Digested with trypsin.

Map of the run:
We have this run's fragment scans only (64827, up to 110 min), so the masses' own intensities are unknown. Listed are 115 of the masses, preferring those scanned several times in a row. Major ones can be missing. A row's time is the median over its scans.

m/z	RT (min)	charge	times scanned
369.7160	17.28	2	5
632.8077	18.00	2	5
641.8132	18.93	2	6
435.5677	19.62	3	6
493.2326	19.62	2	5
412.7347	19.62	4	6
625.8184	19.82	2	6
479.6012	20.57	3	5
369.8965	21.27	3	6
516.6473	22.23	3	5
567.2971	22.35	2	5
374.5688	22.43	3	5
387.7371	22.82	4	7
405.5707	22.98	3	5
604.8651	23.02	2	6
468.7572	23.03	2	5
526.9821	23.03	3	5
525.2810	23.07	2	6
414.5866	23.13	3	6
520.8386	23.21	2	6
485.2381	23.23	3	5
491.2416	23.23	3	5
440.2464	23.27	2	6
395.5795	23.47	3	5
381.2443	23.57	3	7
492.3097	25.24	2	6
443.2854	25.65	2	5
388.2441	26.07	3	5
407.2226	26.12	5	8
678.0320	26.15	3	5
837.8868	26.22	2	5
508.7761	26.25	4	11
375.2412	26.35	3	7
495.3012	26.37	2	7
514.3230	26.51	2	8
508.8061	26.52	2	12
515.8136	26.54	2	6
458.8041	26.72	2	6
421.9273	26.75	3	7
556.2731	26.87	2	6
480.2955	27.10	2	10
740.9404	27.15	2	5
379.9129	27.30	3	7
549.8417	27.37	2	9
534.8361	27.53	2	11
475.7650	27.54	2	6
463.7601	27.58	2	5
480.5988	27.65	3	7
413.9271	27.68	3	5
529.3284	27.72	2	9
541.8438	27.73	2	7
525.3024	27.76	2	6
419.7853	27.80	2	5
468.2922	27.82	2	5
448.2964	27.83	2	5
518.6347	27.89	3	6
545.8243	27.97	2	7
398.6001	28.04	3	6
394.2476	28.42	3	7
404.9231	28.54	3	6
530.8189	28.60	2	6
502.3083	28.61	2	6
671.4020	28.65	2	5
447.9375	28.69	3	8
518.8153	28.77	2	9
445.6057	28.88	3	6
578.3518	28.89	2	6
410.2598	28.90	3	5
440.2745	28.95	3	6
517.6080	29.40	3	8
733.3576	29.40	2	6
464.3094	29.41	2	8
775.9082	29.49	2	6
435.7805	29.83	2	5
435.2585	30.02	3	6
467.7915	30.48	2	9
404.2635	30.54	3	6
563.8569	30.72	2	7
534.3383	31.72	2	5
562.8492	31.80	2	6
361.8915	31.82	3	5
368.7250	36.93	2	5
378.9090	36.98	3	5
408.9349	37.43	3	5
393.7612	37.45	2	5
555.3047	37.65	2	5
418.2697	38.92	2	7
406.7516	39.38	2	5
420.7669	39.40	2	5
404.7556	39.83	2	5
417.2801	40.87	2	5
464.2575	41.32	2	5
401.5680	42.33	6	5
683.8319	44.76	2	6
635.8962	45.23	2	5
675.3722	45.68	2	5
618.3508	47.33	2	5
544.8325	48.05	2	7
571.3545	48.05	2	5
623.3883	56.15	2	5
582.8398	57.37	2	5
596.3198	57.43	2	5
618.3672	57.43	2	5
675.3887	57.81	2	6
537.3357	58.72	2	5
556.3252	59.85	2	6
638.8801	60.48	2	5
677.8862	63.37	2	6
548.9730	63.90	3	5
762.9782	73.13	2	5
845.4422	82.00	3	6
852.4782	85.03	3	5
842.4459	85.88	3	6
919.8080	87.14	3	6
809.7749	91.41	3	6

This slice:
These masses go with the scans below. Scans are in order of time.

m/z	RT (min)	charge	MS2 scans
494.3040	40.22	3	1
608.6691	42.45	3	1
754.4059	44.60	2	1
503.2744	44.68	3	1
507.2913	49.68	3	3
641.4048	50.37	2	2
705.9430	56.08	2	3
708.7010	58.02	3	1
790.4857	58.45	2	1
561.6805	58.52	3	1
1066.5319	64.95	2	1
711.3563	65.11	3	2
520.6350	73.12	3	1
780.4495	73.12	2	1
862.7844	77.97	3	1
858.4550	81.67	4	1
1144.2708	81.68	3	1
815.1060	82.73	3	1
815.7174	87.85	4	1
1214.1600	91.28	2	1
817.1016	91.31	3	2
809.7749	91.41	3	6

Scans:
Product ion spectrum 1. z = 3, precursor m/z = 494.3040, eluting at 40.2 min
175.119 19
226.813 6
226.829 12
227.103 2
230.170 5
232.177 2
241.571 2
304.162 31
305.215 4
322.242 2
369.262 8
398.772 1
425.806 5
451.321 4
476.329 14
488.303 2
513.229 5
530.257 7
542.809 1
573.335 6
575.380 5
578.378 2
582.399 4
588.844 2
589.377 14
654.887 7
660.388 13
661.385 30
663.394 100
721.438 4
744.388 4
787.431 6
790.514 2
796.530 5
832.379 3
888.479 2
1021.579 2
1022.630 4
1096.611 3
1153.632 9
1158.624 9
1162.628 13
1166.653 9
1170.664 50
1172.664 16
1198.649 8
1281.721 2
Fragment ions: 304.162 y2 | 175.119 y1 | 476.329 b3 2+ | 589.377 b5 2+ | 369.262 b1 2+ | 530.257 y4 | 425.806 b2 2+ | 513.229 y4-NH3 | 744.388 y6 | 305.215 tag ion | 488.303 precursor-H2O 3+
Assignment: (+304.21)-K(+304.21)LTPEER (confidence 0.98)

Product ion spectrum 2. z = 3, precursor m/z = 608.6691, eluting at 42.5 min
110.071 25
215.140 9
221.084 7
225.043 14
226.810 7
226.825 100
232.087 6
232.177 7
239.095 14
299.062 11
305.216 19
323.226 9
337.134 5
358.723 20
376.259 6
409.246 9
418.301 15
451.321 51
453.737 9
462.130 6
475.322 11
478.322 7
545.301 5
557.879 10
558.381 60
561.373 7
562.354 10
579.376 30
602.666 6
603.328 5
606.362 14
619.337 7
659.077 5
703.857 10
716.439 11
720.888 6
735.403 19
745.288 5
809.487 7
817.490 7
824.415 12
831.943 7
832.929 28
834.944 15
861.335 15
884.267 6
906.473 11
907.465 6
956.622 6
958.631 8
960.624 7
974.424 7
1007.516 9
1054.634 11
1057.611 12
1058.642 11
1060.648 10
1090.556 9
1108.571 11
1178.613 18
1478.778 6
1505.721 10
Fragment ions: 451.321 y1 | 579.376 y2 | 110.071 imm H | 358.723 y3 2+ | 735.403 b4 | 305.216 tag ion | 418.301 b1 | 606.362 b3 | 716.439 y3 | 1108.571 b8 | 475.322 b2 | 906.473 b6 | 703.857 y10 2+ | 562.354 y2-NH3 | 1007.516 b7 | 1090.556 b8-H2O | 409.246 y4 2+ | 561.373 y2-H2O | 817.490 y4 | 602.666 precursor-H2O 3+ | 545.301 y7 2+
Assignment: (+304.21)-IGMENGTTHQK(+304.21) (confidence 0.99)

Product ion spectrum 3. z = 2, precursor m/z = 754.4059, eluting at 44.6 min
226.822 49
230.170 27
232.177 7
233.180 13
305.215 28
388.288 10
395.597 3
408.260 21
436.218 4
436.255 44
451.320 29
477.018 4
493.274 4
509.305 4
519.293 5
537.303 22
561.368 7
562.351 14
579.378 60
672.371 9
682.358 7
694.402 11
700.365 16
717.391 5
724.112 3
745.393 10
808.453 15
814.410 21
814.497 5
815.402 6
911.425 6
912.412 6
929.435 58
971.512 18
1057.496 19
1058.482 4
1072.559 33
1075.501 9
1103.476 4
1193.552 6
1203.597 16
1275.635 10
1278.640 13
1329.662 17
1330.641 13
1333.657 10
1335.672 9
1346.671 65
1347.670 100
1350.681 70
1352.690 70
Fragment ions: 579.378 y2 | 929.435 b5 | 436.255 b1 | 1072.559 y6 | 451.320 y1 | 305.215 tag ion | 537.303 b2 | 408.260 a1 | 814.410 b4 | 1057.496 b6 | 971.512 y5 | 700.365 b3 | 808.453 y4 | 562.351 y2-NH3 | 694.402 y3 | 672.371 a3 | 682.358 b3-H2O | 561.368 y2-H2O | 912.412 b5-NH3 | 911.425 b5-H2O | 519.293 b2-H2O | 509.305 a2
Assignment: (+304.21)-MTYNDQK(+304.21) (confidence 0.99)

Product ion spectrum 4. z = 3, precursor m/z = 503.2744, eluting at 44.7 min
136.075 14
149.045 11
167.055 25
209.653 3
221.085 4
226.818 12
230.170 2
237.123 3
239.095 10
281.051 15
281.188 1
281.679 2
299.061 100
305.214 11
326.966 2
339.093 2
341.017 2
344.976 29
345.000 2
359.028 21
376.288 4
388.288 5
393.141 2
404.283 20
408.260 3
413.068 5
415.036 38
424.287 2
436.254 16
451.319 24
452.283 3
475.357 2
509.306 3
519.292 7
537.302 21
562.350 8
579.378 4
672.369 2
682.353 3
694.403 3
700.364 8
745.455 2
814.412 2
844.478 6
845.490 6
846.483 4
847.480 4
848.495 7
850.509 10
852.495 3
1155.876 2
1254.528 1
Same neutral mass as scan 3, in a different charge state and at about the same time. The peaks in common include that scan's b1, b2, b3, b4, y1, y2 and y3.
Fragment ions: 451.319 y1 | 537.302 b2 | 436.254 b1 | 136.075 imm Y | 305.214 tag ion | 562.350 y2-NH3 | 700.364 b3 | 519.292 b2-H2O | 579.378 y2 | 694.403 y3 | 408.260 a1 | 509.306 a2 | 682.353 b3-H2O | 281.679 y2-NH3 2+ | 814.412 b4 | 672.369 a3 | 393.141 internal YND
Assignment: (+304.21)-MTYNDQK(+304.21) (confidence 0.99)

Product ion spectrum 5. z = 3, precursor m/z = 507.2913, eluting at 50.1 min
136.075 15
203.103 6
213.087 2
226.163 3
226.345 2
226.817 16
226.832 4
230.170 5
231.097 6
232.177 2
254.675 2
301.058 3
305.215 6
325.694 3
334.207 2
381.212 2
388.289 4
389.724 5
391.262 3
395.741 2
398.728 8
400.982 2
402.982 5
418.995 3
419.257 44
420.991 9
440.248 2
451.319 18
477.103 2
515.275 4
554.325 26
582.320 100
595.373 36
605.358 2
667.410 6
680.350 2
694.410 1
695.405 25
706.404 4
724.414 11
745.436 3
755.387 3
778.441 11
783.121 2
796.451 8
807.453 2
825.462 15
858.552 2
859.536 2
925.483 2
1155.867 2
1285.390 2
Fragment ions: 582.320 b2 | 419.257 b1 | 595.373 y3 | 554.325 a2 | 695.405 b3 | 451.319 y1 | 825.462 y5 | 136.075 imm Y | 778.441 b4-H2O | 724.414 y4 | 796.451 b4 | 305.215 tag ion | 203.103 internal TE-CO | 231.097 internal TE | 667.410 a3 | 706.404 y4-H2O | 391.262 a1 | 226.163 y1 2+ | 254.675 y2 2+ | 807.453 y5-H2O | 213.087 internal TE-H2O
Assignment: (+304.21)-NYITESGK(+304.21) (confidence 0.99)

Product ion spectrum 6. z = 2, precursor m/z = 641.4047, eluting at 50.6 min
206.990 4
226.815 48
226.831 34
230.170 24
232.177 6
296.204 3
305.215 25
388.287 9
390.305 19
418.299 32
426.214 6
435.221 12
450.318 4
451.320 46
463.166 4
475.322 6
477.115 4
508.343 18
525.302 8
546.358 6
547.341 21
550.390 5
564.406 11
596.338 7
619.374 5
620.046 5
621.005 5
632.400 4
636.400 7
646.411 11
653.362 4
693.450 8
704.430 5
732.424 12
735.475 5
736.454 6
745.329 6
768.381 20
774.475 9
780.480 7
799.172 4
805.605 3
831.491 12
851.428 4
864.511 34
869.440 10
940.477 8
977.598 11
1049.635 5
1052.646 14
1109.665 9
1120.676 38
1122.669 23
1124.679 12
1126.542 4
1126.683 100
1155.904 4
Fragment ions: 451.320 y1 | 864.511 y6 | 418.299 b1 | 305.215 tag ion | 390.305 a1 | 831.491 b6 | 732.424 b5 | 546.358 b3 | 736.454 y4 | 475.322 b2 | 704.430 a5 | 550.390 y2 | 632.400 precursor-H2O 2+
Assignment: (+304.21)-IGAGEVK(+304.21) (confidence 0.35)

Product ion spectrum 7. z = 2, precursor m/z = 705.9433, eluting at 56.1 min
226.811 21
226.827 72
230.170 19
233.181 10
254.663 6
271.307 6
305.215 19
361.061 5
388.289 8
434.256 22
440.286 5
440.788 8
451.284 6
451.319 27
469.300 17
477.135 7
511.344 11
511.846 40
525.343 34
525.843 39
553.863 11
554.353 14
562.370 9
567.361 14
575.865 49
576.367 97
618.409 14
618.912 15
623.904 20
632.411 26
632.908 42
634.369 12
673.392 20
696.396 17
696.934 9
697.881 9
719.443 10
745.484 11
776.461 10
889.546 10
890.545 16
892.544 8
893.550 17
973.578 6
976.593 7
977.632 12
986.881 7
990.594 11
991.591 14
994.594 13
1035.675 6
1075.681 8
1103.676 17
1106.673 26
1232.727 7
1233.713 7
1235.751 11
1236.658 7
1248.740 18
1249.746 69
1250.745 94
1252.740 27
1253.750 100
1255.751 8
Fragment ions: no ion series assigned
Assignment: no reliable match

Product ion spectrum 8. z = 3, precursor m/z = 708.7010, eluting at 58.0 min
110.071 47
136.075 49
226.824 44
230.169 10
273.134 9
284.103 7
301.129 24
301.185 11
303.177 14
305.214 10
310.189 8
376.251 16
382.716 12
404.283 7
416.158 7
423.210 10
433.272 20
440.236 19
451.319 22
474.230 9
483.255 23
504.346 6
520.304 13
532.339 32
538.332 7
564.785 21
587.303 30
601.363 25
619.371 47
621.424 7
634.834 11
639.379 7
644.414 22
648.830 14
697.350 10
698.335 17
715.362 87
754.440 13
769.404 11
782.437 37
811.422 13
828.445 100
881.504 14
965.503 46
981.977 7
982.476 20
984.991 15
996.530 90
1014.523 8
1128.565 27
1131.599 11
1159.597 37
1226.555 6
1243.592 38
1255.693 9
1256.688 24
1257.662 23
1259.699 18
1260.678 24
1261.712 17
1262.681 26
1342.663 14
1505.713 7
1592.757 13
Fragment ions: 828.445 y6 | 996.530 b7 | 715.362 y5 | 136.075 imm Y | 619.371 b4 | 110.071 imm H | 965.503 y7 | 1243.592 y9 | 1159.597 b8 | 782.437 b5 | 532.339 b3 | 587.303 y4 | 1128.565 y8 | 601.363 b4-H2O | 301.129 internal YH | 483.255 y7 2+ | 564.785 y8 2+ | 433.272 b2 | 440.236 y3 | 698.335 y5-NH3 | 376.251 b1 | 648.830 b9 2+ | 1342.663 y10 | 881.504 b6 | 303.177 y2 | 811.422 y6-NH3 | 754.440 a5 | 1592.757 y12 | 1131.599 a8 | 769.404 b11 2+ | 305.214 tag ion | 423.210 y3-NH3 | 273.134 internal YH-CO | 416.158 internal DYH | 1505.713 y11 | 504.346 a3
Assignment: (+304.21)-AGVSYVDYHIQFHQR (confidence 0.99)

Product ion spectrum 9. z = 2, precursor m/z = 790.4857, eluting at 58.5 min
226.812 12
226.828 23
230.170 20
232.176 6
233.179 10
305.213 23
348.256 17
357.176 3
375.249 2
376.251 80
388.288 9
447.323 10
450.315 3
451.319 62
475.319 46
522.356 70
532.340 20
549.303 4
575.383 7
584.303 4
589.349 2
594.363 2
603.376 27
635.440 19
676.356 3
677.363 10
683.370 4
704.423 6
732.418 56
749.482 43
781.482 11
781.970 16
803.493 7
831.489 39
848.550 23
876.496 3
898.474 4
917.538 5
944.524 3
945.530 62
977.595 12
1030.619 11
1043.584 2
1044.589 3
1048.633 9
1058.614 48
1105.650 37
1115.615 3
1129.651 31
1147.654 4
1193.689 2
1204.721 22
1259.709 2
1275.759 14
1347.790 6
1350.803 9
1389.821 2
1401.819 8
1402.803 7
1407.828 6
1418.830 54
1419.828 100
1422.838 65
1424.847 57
Fragment ions: 376.251 b1 | 522.356 y2 | 451.319 y1 | 945.530 b7 | 732.418 b5 | 1058.614 b8 | 475.319 b2 | 749.482 y4 | 831.489 b6 | 1105.650 y8 | 1129.651 b9 | 603.376 b4 | 848.550 y5 | 305.213 tag ion | 1204.721 y9 | 532.340 b3 | 635.440 y3 | 348.256 a1 | 781.970 precursor-NH3 2+ | 977.595 y6 | 1030.619 y7-H2O | 781.482 precursor-H2O 2+ | 447.323 a2 | 1048.633 y7 | 575.383 a4 | 803.493 a6 | 704.423 a5 | 917.538 a7 | 357.176 internal VGAE
Assignment: (+304.21)-AVGAEVNIAK(+304.21) (confidence 0.99)

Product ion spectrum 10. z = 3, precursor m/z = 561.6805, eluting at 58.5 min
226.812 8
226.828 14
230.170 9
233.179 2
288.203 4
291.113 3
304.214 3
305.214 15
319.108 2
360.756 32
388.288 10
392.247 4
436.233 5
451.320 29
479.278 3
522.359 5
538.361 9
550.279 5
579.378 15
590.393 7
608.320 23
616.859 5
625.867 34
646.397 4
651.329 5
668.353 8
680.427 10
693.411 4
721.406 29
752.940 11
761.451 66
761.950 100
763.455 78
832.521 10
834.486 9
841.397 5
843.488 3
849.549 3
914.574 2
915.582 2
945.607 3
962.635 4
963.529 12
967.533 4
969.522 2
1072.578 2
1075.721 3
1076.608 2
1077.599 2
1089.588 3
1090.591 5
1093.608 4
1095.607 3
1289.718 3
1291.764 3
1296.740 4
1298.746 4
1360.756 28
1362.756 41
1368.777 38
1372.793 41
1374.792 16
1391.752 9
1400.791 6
Fragment ions: 360.756 y3 2+ | 721.406 b4 | 451.320 y1 | 608.320 b3 | 305.214 tag ion | 963.529 b6 | 832.521 y4-NH3 | 538.361 y6 2+ | 834.486 b5 | 590.393 y2-NH3 | 616.859 b8 2+ | 646.397 y8 2+ | 962.635 y5 | 392.247 b1 | 693.411 a4 | 479.278 b2 | 945.607 y5-NH3 | 849.549 y4 | 304.214 y2 2+ | 1075.721 y6 | 1076.608 b7
Assignment: (+304.21)-SSEIIELRK(+304.21) (confidence 0.99)

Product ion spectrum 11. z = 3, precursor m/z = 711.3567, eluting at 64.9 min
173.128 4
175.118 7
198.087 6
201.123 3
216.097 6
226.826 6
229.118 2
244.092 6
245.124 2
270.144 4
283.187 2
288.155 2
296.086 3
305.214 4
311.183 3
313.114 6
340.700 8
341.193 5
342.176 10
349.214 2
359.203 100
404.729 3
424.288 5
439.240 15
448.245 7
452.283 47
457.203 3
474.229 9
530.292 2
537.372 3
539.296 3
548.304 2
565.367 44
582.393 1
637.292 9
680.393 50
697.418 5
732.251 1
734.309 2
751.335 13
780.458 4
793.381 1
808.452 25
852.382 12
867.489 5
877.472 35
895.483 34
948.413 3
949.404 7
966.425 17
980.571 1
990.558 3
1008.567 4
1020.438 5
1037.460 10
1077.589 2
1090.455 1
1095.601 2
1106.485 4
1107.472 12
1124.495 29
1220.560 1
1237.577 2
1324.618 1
Fragment ions: 359.203 y3 | 680.393 b3 | 452.283 b1 | 565.367 b2 | 877.472 b5-H2O | 895.483 b5 | 1124.495 y10 | 808.452 b4 | 966.425 y8 | 751.335 y6 | 1107.472 y10-NH3 | 852.382 y7 | 1037.460 y9 | 342.176 y3-NH3 | 637.292 y5 | 474.229 y4 | 949.404 y8-NH3 | 175.118 y1 | 244.092 internal DQ | 198.087 internal QS-H2O | 216.097 internal QS | 341.193 y3-H2O | 867.489 a5 | 1020.438 y9-NH3 | 424.288 a1 | 1106.485 y10-H2O | 270.144 internal SIS-H2O | 173.128 internal SI-CO | 1008.567 b6 | 780.458 a4 | 305.214 tag ion | 201.123 internal SI | 537.372 a2 | 457.203 y4-NH3 | 990.558 b6-H2O | 948.413 y8-H2O | 1237.577 y11 | 229.118 internal ID | 734.309 y6-NH3 | 1077.589 b7-H2O | 288.155 internal SIS | 245.124 y2-NH3 | 1095.601 b7 | 1324.618 y12 | 980.571 a6 | 1220.560 y11-NH3
Assignment: (+304.21)-FIDQSISANTNYDPSR (confidence 0.99)

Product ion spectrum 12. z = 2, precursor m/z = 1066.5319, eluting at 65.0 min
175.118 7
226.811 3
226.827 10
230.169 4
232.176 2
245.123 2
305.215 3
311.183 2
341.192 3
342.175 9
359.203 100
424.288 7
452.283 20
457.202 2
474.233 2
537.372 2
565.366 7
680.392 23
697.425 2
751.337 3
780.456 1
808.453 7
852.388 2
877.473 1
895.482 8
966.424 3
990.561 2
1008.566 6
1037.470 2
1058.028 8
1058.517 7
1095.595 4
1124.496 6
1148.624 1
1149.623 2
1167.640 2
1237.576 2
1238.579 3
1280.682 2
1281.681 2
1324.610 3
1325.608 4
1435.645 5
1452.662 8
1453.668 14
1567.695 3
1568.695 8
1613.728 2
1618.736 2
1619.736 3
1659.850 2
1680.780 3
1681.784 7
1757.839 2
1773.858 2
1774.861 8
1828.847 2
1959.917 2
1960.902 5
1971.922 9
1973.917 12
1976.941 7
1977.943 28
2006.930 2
Same neutral mass as scan 11, at another charge and at about the same time. Shared peaks include scan 11's y4, y6, y7, y8, y9, y10, y11 and y12.
Fragment ions: 359.203 y3 | 680.392 b3 | 452.283 b1 | 342.175 y3-NH3 | 1452.662 y13 | 895.482 b5 | 565.366 b2 | 808.453 b4 | 424.288 a1 | 175.118 y1 | 1124.496 y10 | 1008.566 b6 | 1435.645 y13-NH3 | 1325.608 y12 isotope | 1095.595 b7 | 341.192 y3-H2O | 1324.610 y12 | 1567.695 y14 | 305.215 tag ion | 751.337 y6 | 966.424 y8 | 1238.579 y11 isotope | 1680.780 y15 | 457.202 y4-NH3 | 1237.576 y11 | 1037.470 y9 | 990.561 b6-H2O | 1773.858 b13 | 474.233 y4 | 537.372 a2 | 245.123 y2-NH3 | 1281.681 b9 isotope | 1280.682 b9 | 852.388 y7 | 877.473 b5-H2O | 780.456 a4 | 1148.624 b8-H2O
Assignment: (+304.21)-FIDQSISANTNYDPSR (confidence 0.99)

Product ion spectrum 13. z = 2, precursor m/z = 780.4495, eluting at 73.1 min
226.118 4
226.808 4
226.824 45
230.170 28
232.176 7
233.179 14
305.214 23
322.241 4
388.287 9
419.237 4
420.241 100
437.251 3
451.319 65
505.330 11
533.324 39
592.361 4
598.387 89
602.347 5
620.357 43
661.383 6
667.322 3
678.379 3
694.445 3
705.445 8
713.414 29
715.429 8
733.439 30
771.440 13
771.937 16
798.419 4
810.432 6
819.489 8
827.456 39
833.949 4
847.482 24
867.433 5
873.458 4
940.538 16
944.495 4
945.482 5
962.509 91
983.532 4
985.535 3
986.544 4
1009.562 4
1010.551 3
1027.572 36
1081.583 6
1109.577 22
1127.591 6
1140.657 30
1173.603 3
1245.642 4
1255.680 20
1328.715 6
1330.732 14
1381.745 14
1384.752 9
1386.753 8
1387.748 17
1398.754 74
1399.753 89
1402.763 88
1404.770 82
Fragment ions: 420.241 b1 | 962.509 b6 | 598.387 y2 | 451.319 y1 | 620.357 b3 | 827.456 y4 | 533.324 b2 | 1027.572 y6 | 1140.657 y7 | 733.439 b4 | 713.414 y3 | 847.482 b5 | 305.214 tag ion | 1109.577 b7 | 771.937 precursor-NH3 2+ | 940.538 y5 | 771.440 precursor-H2O 2+ | 505.330 a2 | 705.445 a4 | 715.429 b4-H2O | 819.489 a5 | 810.432 y4-NH3 | 1081.583 a7 | 602.347 b3-H2O | 945.482 b6-NH3 | 944.495 b6-H2O | 592.361 a3 | 1009.562 y6-H2O | 1010.551 y6-NH3
Assignment: (+304.21)-DISLNDFK(+304.21) (confidence 0.99)

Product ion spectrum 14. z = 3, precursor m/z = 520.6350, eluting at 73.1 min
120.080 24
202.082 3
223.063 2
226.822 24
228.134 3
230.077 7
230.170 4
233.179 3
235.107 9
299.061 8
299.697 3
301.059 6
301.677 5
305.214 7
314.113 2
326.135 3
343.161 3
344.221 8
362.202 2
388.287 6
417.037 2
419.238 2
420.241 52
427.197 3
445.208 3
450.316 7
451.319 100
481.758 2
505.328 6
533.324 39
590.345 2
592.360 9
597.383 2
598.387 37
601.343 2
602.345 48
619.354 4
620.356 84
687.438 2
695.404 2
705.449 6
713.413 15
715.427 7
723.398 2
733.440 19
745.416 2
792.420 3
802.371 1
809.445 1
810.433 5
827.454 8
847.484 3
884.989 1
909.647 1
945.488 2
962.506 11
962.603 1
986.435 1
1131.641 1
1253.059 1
The same neutral mass as scan 13, in a different charge state and at about the same time. The peaks in common include that scan's b3, b4, b5, b6, y1, y2, y3 and y4.
Fragment ions: 451.319 y1 | 620.356 b3 | 420.241 b1 | 602.345 b3-H2O | 533.324 b2 | 598.387 y2 | 120.080 imm F | 733.440 b4 | 713.413 y3 | 962.506 b6 | 592.360 a3 | 827.454 y4 | 230.077 internal ND | 305.214 tag ion | 715.427 b4-H2O | 705.449 a4 | 505.328 a2 | 810.433 y4-NH3 | 299.697 y2 2+ | 847.484 b5 | 228.134 internal LN | 202.082 internal ND-CO | 343.161 internal LND | 945.488 b6-NH3 | 695.404 y3-H2O | 809.445 y4-H2O
Assignment: (+304.21)-DISLNDFK(+304.21) (confidence 0.99)

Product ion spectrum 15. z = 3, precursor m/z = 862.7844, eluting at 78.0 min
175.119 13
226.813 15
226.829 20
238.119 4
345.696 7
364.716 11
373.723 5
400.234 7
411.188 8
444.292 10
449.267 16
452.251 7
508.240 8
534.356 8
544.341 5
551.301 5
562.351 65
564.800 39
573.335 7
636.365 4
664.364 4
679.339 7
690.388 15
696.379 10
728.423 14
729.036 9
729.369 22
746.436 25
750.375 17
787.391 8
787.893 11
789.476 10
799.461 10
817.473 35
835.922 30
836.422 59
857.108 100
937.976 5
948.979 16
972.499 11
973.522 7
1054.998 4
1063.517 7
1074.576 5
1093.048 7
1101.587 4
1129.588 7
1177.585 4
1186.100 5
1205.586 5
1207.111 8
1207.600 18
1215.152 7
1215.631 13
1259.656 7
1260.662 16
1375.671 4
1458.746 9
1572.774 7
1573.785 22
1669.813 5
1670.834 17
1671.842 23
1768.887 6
Fragment ions: 857.108 precursor-NH3 3+ | 564.800 y9 2+ | 729.369 y12 2+ | 948.979 y16 2+ | 690.388 b3 | 175.119 y1 | 972.499 y8 | 696.379 y6 | 1458.746 b10 | 1063.517 y18 2+ | 452.251 b5 2+ | 1093.048 b15 2+ | 1129.588 b7 | 345.696 b3 2+ | 1101.587 a7 | 1054.998 y18-NH3 2+
Assignment: (+304.21)-RNDVNPEITDRFEFFIGGR (confidence 0.99)

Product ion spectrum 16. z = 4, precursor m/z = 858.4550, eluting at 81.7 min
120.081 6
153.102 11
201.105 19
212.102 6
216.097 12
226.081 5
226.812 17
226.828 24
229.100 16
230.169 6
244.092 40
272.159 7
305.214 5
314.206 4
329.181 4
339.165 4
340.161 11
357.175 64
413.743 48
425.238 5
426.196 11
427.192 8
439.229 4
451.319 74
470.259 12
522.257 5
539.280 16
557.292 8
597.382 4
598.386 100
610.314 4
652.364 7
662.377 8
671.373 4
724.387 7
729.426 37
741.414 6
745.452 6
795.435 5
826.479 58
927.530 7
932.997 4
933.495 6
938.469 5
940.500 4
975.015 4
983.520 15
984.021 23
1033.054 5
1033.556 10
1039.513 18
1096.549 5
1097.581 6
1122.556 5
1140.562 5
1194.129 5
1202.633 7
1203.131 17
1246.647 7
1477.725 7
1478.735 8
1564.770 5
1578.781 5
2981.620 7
Fragment ions: 598.386 y2 | 451.319 y1 | 357.175 b3 | 826.479 y4 | 413.743 y4 2+ | 244.092 b2 | 729.426 y3 | 984.021 y15 2+ isotope | 201.105 internal PM-CO | 1203.131 y19 2+ isotope | 539.280 b5-H2O | 229.100 internal PM | 983.520 y15 2+ | 470.259 b4 | 216.097 a2 | 340.161 internal PNQ | 1033.556 y16 2+ isotope | 427.192 internal QSPN | 557.292 b5 | 272.159 internal SLA | 1202.633 y19 2+ | 652.364 b6-H2O | 927.530 y5 | 724.387 b7-NH3 | 741.414 b7 | 212.102 internal PN | 933.495 y14 2+ isotope | 120.081 imm F | 1033.054 y16 2+ | 226.081 b2-H2O | 305.214 tag ion | 339.165 b3-H2O | 439.229 internal PNQV | 932.997 y14 2+ | 329.181 a3 | 975.015 y15-NH3 2+ | 314.206 internal LLS | 940.500 b9
Assignment: NELLSLAAQSPNQVTGVRPNGLEDTPMFK(+304.21) (confidence 0.99)

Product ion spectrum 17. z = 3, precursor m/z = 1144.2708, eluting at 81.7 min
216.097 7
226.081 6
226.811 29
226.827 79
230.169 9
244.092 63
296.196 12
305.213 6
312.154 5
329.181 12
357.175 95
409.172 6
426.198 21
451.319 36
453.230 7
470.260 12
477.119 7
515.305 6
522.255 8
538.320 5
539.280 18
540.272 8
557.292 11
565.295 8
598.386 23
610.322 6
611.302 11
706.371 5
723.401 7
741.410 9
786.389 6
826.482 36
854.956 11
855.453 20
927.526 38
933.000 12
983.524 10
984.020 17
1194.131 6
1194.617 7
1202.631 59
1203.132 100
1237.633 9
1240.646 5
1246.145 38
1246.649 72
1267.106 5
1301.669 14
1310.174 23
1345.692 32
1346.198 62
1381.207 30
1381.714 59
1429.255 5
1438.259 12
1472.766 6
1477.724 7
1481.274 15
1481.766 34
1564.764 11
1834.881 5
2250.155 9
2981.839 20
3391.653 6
Same neutral mass as scan 16, in a different charge state and at about the same time. Recurring here: scan 16's b7, y1, y2, y4, y5, y14 2+, y15 2+ and y19 2+.
Fragment ions: 1203.132 y19 2+ isotope | 357.175 b3 | 1246.649 y20 2+ isotope | 244.092 b2 | 1346.198 y22 2+ isotope | 1381.714 y23 2+ isotope | 1202.631 y19 2+ | 927.526 y5 | 1246.145 y20 2+ | 451.319 y1 | 826.482 y4 | 1481.766 y25 2+ isotope | 1345.692 y22 2+ | 1381.207 y23 2+ | 1310.174 y21 2+ | 598.386 y2 | 855.453 y12 2+ isotope | 539.280 b5-H2O | 984.020 y15 2+ isotope | 1481.274 y25 2+ | 1301.669 y21-NH3 2+ | 933.000 y14 2+ | 470.260 b4 | 329.181 a3 | 854.956 y12 2+ | 557.292 b5 | 983.524 y15 2+ | 1237.633 y20-NH3 2+ | 741.410 b7 | 723.401 b7-H2O | 453.230 b4-NH3 | 216.097 a2 | 226.081 b2-H2O | 1472.766 y25-NH3 2+ | 305.213 tag ion | 1429.255 y24-NH3 2+
Assignment: NELLSLAAQSPNQVTGVRPNGLEDTPMFK(+304.21) (confidence 0.99)

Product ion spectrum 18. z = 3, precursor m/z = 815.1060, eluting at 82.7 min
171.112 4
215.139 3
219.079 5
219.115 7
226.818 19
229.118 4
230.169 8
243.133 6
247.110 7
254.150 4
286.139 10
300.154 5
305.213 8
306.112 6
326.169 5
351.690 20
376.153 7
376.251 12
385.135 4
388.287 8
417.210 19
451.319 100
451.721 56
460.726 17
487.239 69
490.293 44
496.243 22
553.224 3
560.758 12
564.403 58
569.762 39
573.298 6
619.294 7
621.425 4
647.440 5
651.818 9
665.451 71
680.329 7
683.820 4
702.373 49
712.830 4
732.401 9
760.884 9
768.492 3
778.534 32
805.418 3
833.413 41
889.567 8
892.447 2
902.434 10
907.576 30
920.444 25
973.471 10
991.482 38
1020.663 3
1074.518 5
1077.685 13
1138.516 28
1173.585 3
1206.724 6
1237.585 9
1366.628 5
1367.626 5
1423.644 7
Fragment ions: 451.319 y1 | 665.451 y3 | 564.403 y2 | 702.373 b4 | 490.293 b2 | 833.413 b5 | 991.482 b7 | 778.534 y4 | 907.576 y5 | 1138.516 b8 | 920.444 b6 | 1077.685 y7 | 376.251 b1 | 902.434 b6-H2O | 973.471 b7-H2O | 286.139 internal VEG | 1237.585 b9 | 305.213 tag ion | 889.567 y5-H2O | 219.115 internal M(+15.99)V-CO | 376.153 internal M(+15.99)VE | 247.110 internal M(+15.99)V | 1423.644 b11 | 306.112 internal SAM(+15.99) | 243.133 internal IE | 1206.724 y8 | 300.154 internal EGI | 1367.626 b10 isotope | 1074.518 b8-CH4SO | 219.079 internal MS | 1366.628 b10 | 647.440 y3-H2O | 229.118 internal VE | 171.112 internal GI | 215.139 internal LT | 805.418 a5 | 1173.585 b9-CH4SO | 1020.663 y6 | 892.447 a6
Assignment: (+304.21)-ANPDMSAM(+15.99)VEGIELTLK(+304.21) (confidence 0.99)

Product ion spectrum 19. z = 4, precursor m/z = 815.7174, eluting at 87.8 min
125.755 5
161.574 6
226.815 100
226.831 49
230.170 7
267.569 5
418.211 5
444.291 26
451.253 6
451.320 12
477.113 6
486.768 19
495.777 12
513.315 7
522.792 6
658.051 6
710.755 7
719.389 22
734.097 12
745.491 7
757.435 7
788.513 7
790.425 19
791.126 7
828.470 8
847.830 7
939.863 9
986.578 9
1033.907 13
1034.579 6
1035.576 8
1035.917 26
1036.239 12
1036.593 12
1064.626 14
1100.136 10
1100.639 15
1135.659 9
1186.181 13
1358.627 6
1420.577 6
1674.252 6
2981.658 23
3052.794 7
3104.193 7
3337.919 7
Fragment ions: 444.291 y4 | 719.389 b4 | 790.425 b5 | 1100.639 y18 2+ isotope | 1064.626 y17 2+ | 1186.181 y20 2+ | 1100.136 y18 2+ | 986.578 y15 2+ | 1135.659 y19 2+ | 757.435 y19 3+ | 791.126 y20 3+ | 847.830 y22 3+ | 658.051 y15 3+
Assignment: (+304.21)-DIADAVTAAGVEVAK(+304.21)SEVRLPN(+0.98)GVLR (confidence 0.85)

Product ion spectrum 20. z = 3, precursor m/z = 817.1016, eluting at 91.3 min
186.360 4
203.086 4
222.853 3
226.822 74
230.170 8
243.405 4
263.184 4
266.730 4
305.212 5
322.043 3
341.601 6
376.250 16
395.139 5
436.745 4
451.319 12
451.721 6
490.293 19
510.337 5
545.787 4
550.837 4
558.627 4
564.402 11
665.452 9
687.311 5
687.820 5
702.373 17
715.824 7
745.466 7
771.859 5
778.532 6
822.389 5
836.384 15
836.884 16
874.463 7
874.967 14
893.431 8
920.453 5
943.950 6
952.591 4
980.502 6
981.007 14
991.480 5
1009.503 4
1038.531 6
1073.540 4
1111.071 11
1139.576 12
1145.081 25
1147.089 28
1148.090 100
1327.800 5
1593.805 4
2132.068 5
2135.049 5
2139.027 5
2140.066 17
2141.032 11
Relative to scan 18, the neutral mass is about 5.99 Da heavier. Recurring here: scan 18's b1, b2, b4, b7, y1, y2, y3 and y4.
Fragment ions: 490.293 b2 | 702.373 b4 | 376.250 b1 | 981.007 y15 2+ isotope | 451.319 y1 | 564.402 y2 | 665.452 y3 | 874.463 y13 2+ | 980.502 y15 2+ | 778.532 y4 | 305.212 tag ion | 991.480 b7
Assignment: (+304.21)-ANPDMSAMVEGIELTLK(+304.21) and a sodium ion in place of a proton (+21.982 Da), position not fixed by the fragments (confidence 0.90)

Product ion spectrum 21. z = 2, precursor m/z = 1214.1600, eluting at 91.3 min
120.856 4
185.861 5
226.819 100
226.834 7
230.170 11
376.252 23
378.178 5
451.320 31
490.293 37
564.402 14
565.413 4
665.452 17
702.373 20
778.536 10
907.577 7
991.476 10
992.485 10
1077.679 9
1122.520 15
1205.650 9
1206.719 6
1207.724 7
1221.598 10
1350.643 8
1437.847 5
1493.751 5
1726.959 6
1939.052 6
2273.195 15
Relative to scan 18, the neutral mass is about 15.99 Da lighter. Shared peaks include that scan's b7, y1, y2, y3, y4, y5, y7 and y8. Shifted by that mass: that scan's b8 to 1122.520, b9 to 1221.598, b10 to 1350.643.
Fragment ions: 490.293 b2 | 451.320 y1 | 376.252 b1 | 702.373 b4 | 665.452 y3 | 1122.520 b8 | 564.402 y2 | 992.485 b7 isotope | 778.536 y4 | 1221.598 b9 | 991.476 b7 | 1205.650 precursor-NH3 2+ | 1077.679 y7 | 1350.643 b10 | 1207.724 y8 isotope | 907.577 y5 | 1206.719 y8
Assignment: (+304.21)-ANPDMSAMVEGIELTLK(+304.21) (confidence 0.70); (+304.21)-ANPDMASMVEGIELTLK(+304.21) (confidence 0.25)

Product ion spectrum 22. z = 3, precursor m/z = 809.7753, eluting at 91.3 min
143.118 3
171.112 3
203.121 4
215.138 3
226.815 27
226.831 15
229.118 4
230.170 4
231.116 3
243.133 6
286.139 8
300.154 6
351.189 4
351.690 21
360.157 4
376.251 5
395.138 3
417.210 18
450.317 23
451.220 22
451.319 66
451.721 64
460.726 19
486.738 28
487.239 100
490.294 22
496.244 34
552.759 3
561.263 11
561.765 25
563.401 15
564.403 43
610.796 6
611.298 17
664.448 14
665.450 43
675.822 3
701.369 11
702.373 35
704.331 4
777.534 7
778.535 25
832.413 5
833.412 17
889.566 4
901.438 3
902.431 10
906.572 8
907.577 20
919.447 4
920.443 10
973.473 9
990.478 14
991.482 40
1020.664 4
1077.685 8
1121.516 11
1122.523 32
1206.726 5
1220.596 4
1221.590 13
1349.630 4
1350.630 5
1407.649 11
Compared with scan 18, this peptide measures about 15.99 Da lighter. Shared peaks include that scan's y1, y2, y3, y4, y5, y6, y7 and y8. Shifted by that mass: scan 18's b8 to 1122.523, b9 to 1221.590, b10 to 1350.630, b11 to 1407.649.
Fragment ions: 451.319 y1 | 665.450 y3 | 564.403 y2 | 991.482 b7 | 702.373 b4 | 1122.523 b8 | 778.535 y4 | 490.294 b2 | 907.577 y5 | 833.412 b5 | 1221.590 b9 | 1407.649 b11 | 920.443 b6 | 902.431 b6-H2O | 973.473 b7-H2O | 1077.685 y7 | 286.139 internal VEG | 243.133 internal IE | 300.154 internal EGI | 1350.630 b10 | 376.251 b1 | 1206.726 y8 | 1020.664 y6 | 229.118 internal VE | 203.121 internal MV-CO | 889.566 y5-H2O | 360.157 internal MVE | 215.138 internal LT | 171.112 internal GI | 231.116 internal MV | 143.118 internal GI-CO
Assignment: (+304.21)-ANPDMSAMVEGIELTLK(+304.21) (confidence 0.99)

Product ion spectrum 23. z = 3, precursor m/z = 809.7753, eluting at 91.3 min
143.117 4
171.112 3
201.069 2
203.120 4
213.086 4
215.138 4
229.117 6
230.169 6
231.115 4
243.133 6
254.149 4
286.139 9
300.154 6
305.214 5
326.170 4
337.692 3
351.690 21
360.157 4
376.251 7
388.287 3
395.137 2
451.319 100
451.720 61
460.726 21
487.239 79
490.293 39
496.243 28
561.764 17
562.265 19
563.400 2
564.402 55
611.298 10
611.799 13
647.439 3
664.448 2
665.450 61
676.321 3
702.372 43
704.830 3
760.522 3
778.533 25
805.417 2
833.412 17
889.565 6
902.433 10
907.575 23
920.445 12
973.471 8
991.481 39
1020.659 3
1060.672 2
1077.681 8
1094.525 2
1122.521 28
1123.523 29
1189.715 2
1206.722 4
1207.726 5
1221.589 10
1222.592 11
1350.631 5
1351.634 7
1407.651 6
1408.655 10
The same precursor as scan 22 and at about the same time. The peaks in common include scan 22's y1, y2, y3, y4, y5, y6, y7 and y8.
Fragment ions: 451.319 y1 | 665.450 y3 | 564.402 y2 | 702.372 b4 | 490.293 b2 | 991.481 b7 | 1123.523 b8 isotope | 1122.521 b8 | 778.533 y4 | 907.575 y5 | 833.412 b5 | 920.445 b6 | 1222.592 b9 isotope | 902.433 b6-H2O | 1221.589 b9 | 1408.655 b11 isotope | 286.139 internal VEG | 973.471 b7-H2O | 1077.681 y7 | 376.251 b1 | 1351.634 b10 isotope | 889.565 y5-H2O | 229.117 internal VE | 300.154 internal EGI | 243.133 internal IE | 1407.651 b11 | 305.214 tag ion | 1207.726 y8 isotope | 1350.631 b10 | 1206.722 y8 | 215.138 internal LT | 143.117 internal GI-CO | 360.157 internal MVE | 231.115 internal MV | 203.120 internal MV-CO | 213.086 internal PD | 171.112 internal GI | 760.522 y4-H2O | 647.439 y3-H2O | 1020.659 y6 | 1094.525 a8 | 805.417 a5
Assignment: (+304.21)-ANPDMSAMVEGIELTLK(+304.21) (confidence 0.99)

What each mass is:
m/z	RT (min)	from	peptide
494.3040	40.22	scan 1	(+304.21)-K(+304.21)LTPEER
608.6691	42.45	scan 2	(+304.21)-IGMENGTTHQK(+304.21)
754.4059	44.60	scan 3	(+304.21)-MTYNDQK(+304.21)
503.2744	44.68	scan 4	(+304.21)-MTYNDQK(+304.21)
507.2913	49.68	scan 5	(+304.21)-NYITESGK(+304.21)
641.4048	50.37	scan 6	(+304.21)-IGAGEVK(+304.21) (only a guess)
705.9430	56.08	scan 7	no label
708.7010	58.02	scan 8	(+304.21)-AGVSYVDYHIQFHQR
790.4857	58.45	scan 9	(+304.21)-AVGAEVNIAK(+304.21)
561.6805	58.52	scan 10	(+304.21)-SSEIIELRK(+304.21)
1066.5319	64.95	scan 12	(+304.21)-FIDQSISANTNYDPSR
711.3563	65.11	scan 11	(+304.21)-FIDQSISANTNYDPSR
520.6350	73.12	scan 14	(+304.21)-DISLNDFK(+304.21)
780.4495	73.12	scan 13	(+304.21)-DISLNDFK(+304.21)
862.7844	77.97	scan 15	(+304.21)-RNDVNPEITDRFEFFIGGR
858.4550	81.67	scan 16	NELLSLAAQSPNQVTGVRPNGLEDTPMFK(+304.21)
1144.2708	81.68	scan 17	NELLSLAAQSPNQVTGVRPNGLEDTPMFK(+304.21)
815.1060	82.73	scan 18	(+304.21)-ANPDMSAM(+15.99)VEGIELTLK(+304.21)
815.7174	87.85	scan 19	(+304.21)-DIADAVTAAGVEVAK(+304.21)SEVRLPN(+0.98)GVLR
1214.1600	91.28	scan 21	(+304.21)-ANPDMSAMVEGIELTLK(+304.21) (uncertain)
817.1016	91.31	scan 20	(+304.21)-ANPDMSAMVEGIELTLK(+304.21) plus a sodium ion in place of a proton (+21.982 Da), site not determined
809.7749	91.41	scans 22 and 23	(+304.21)-ANPDMSAMVEGIELTLK(+304.21)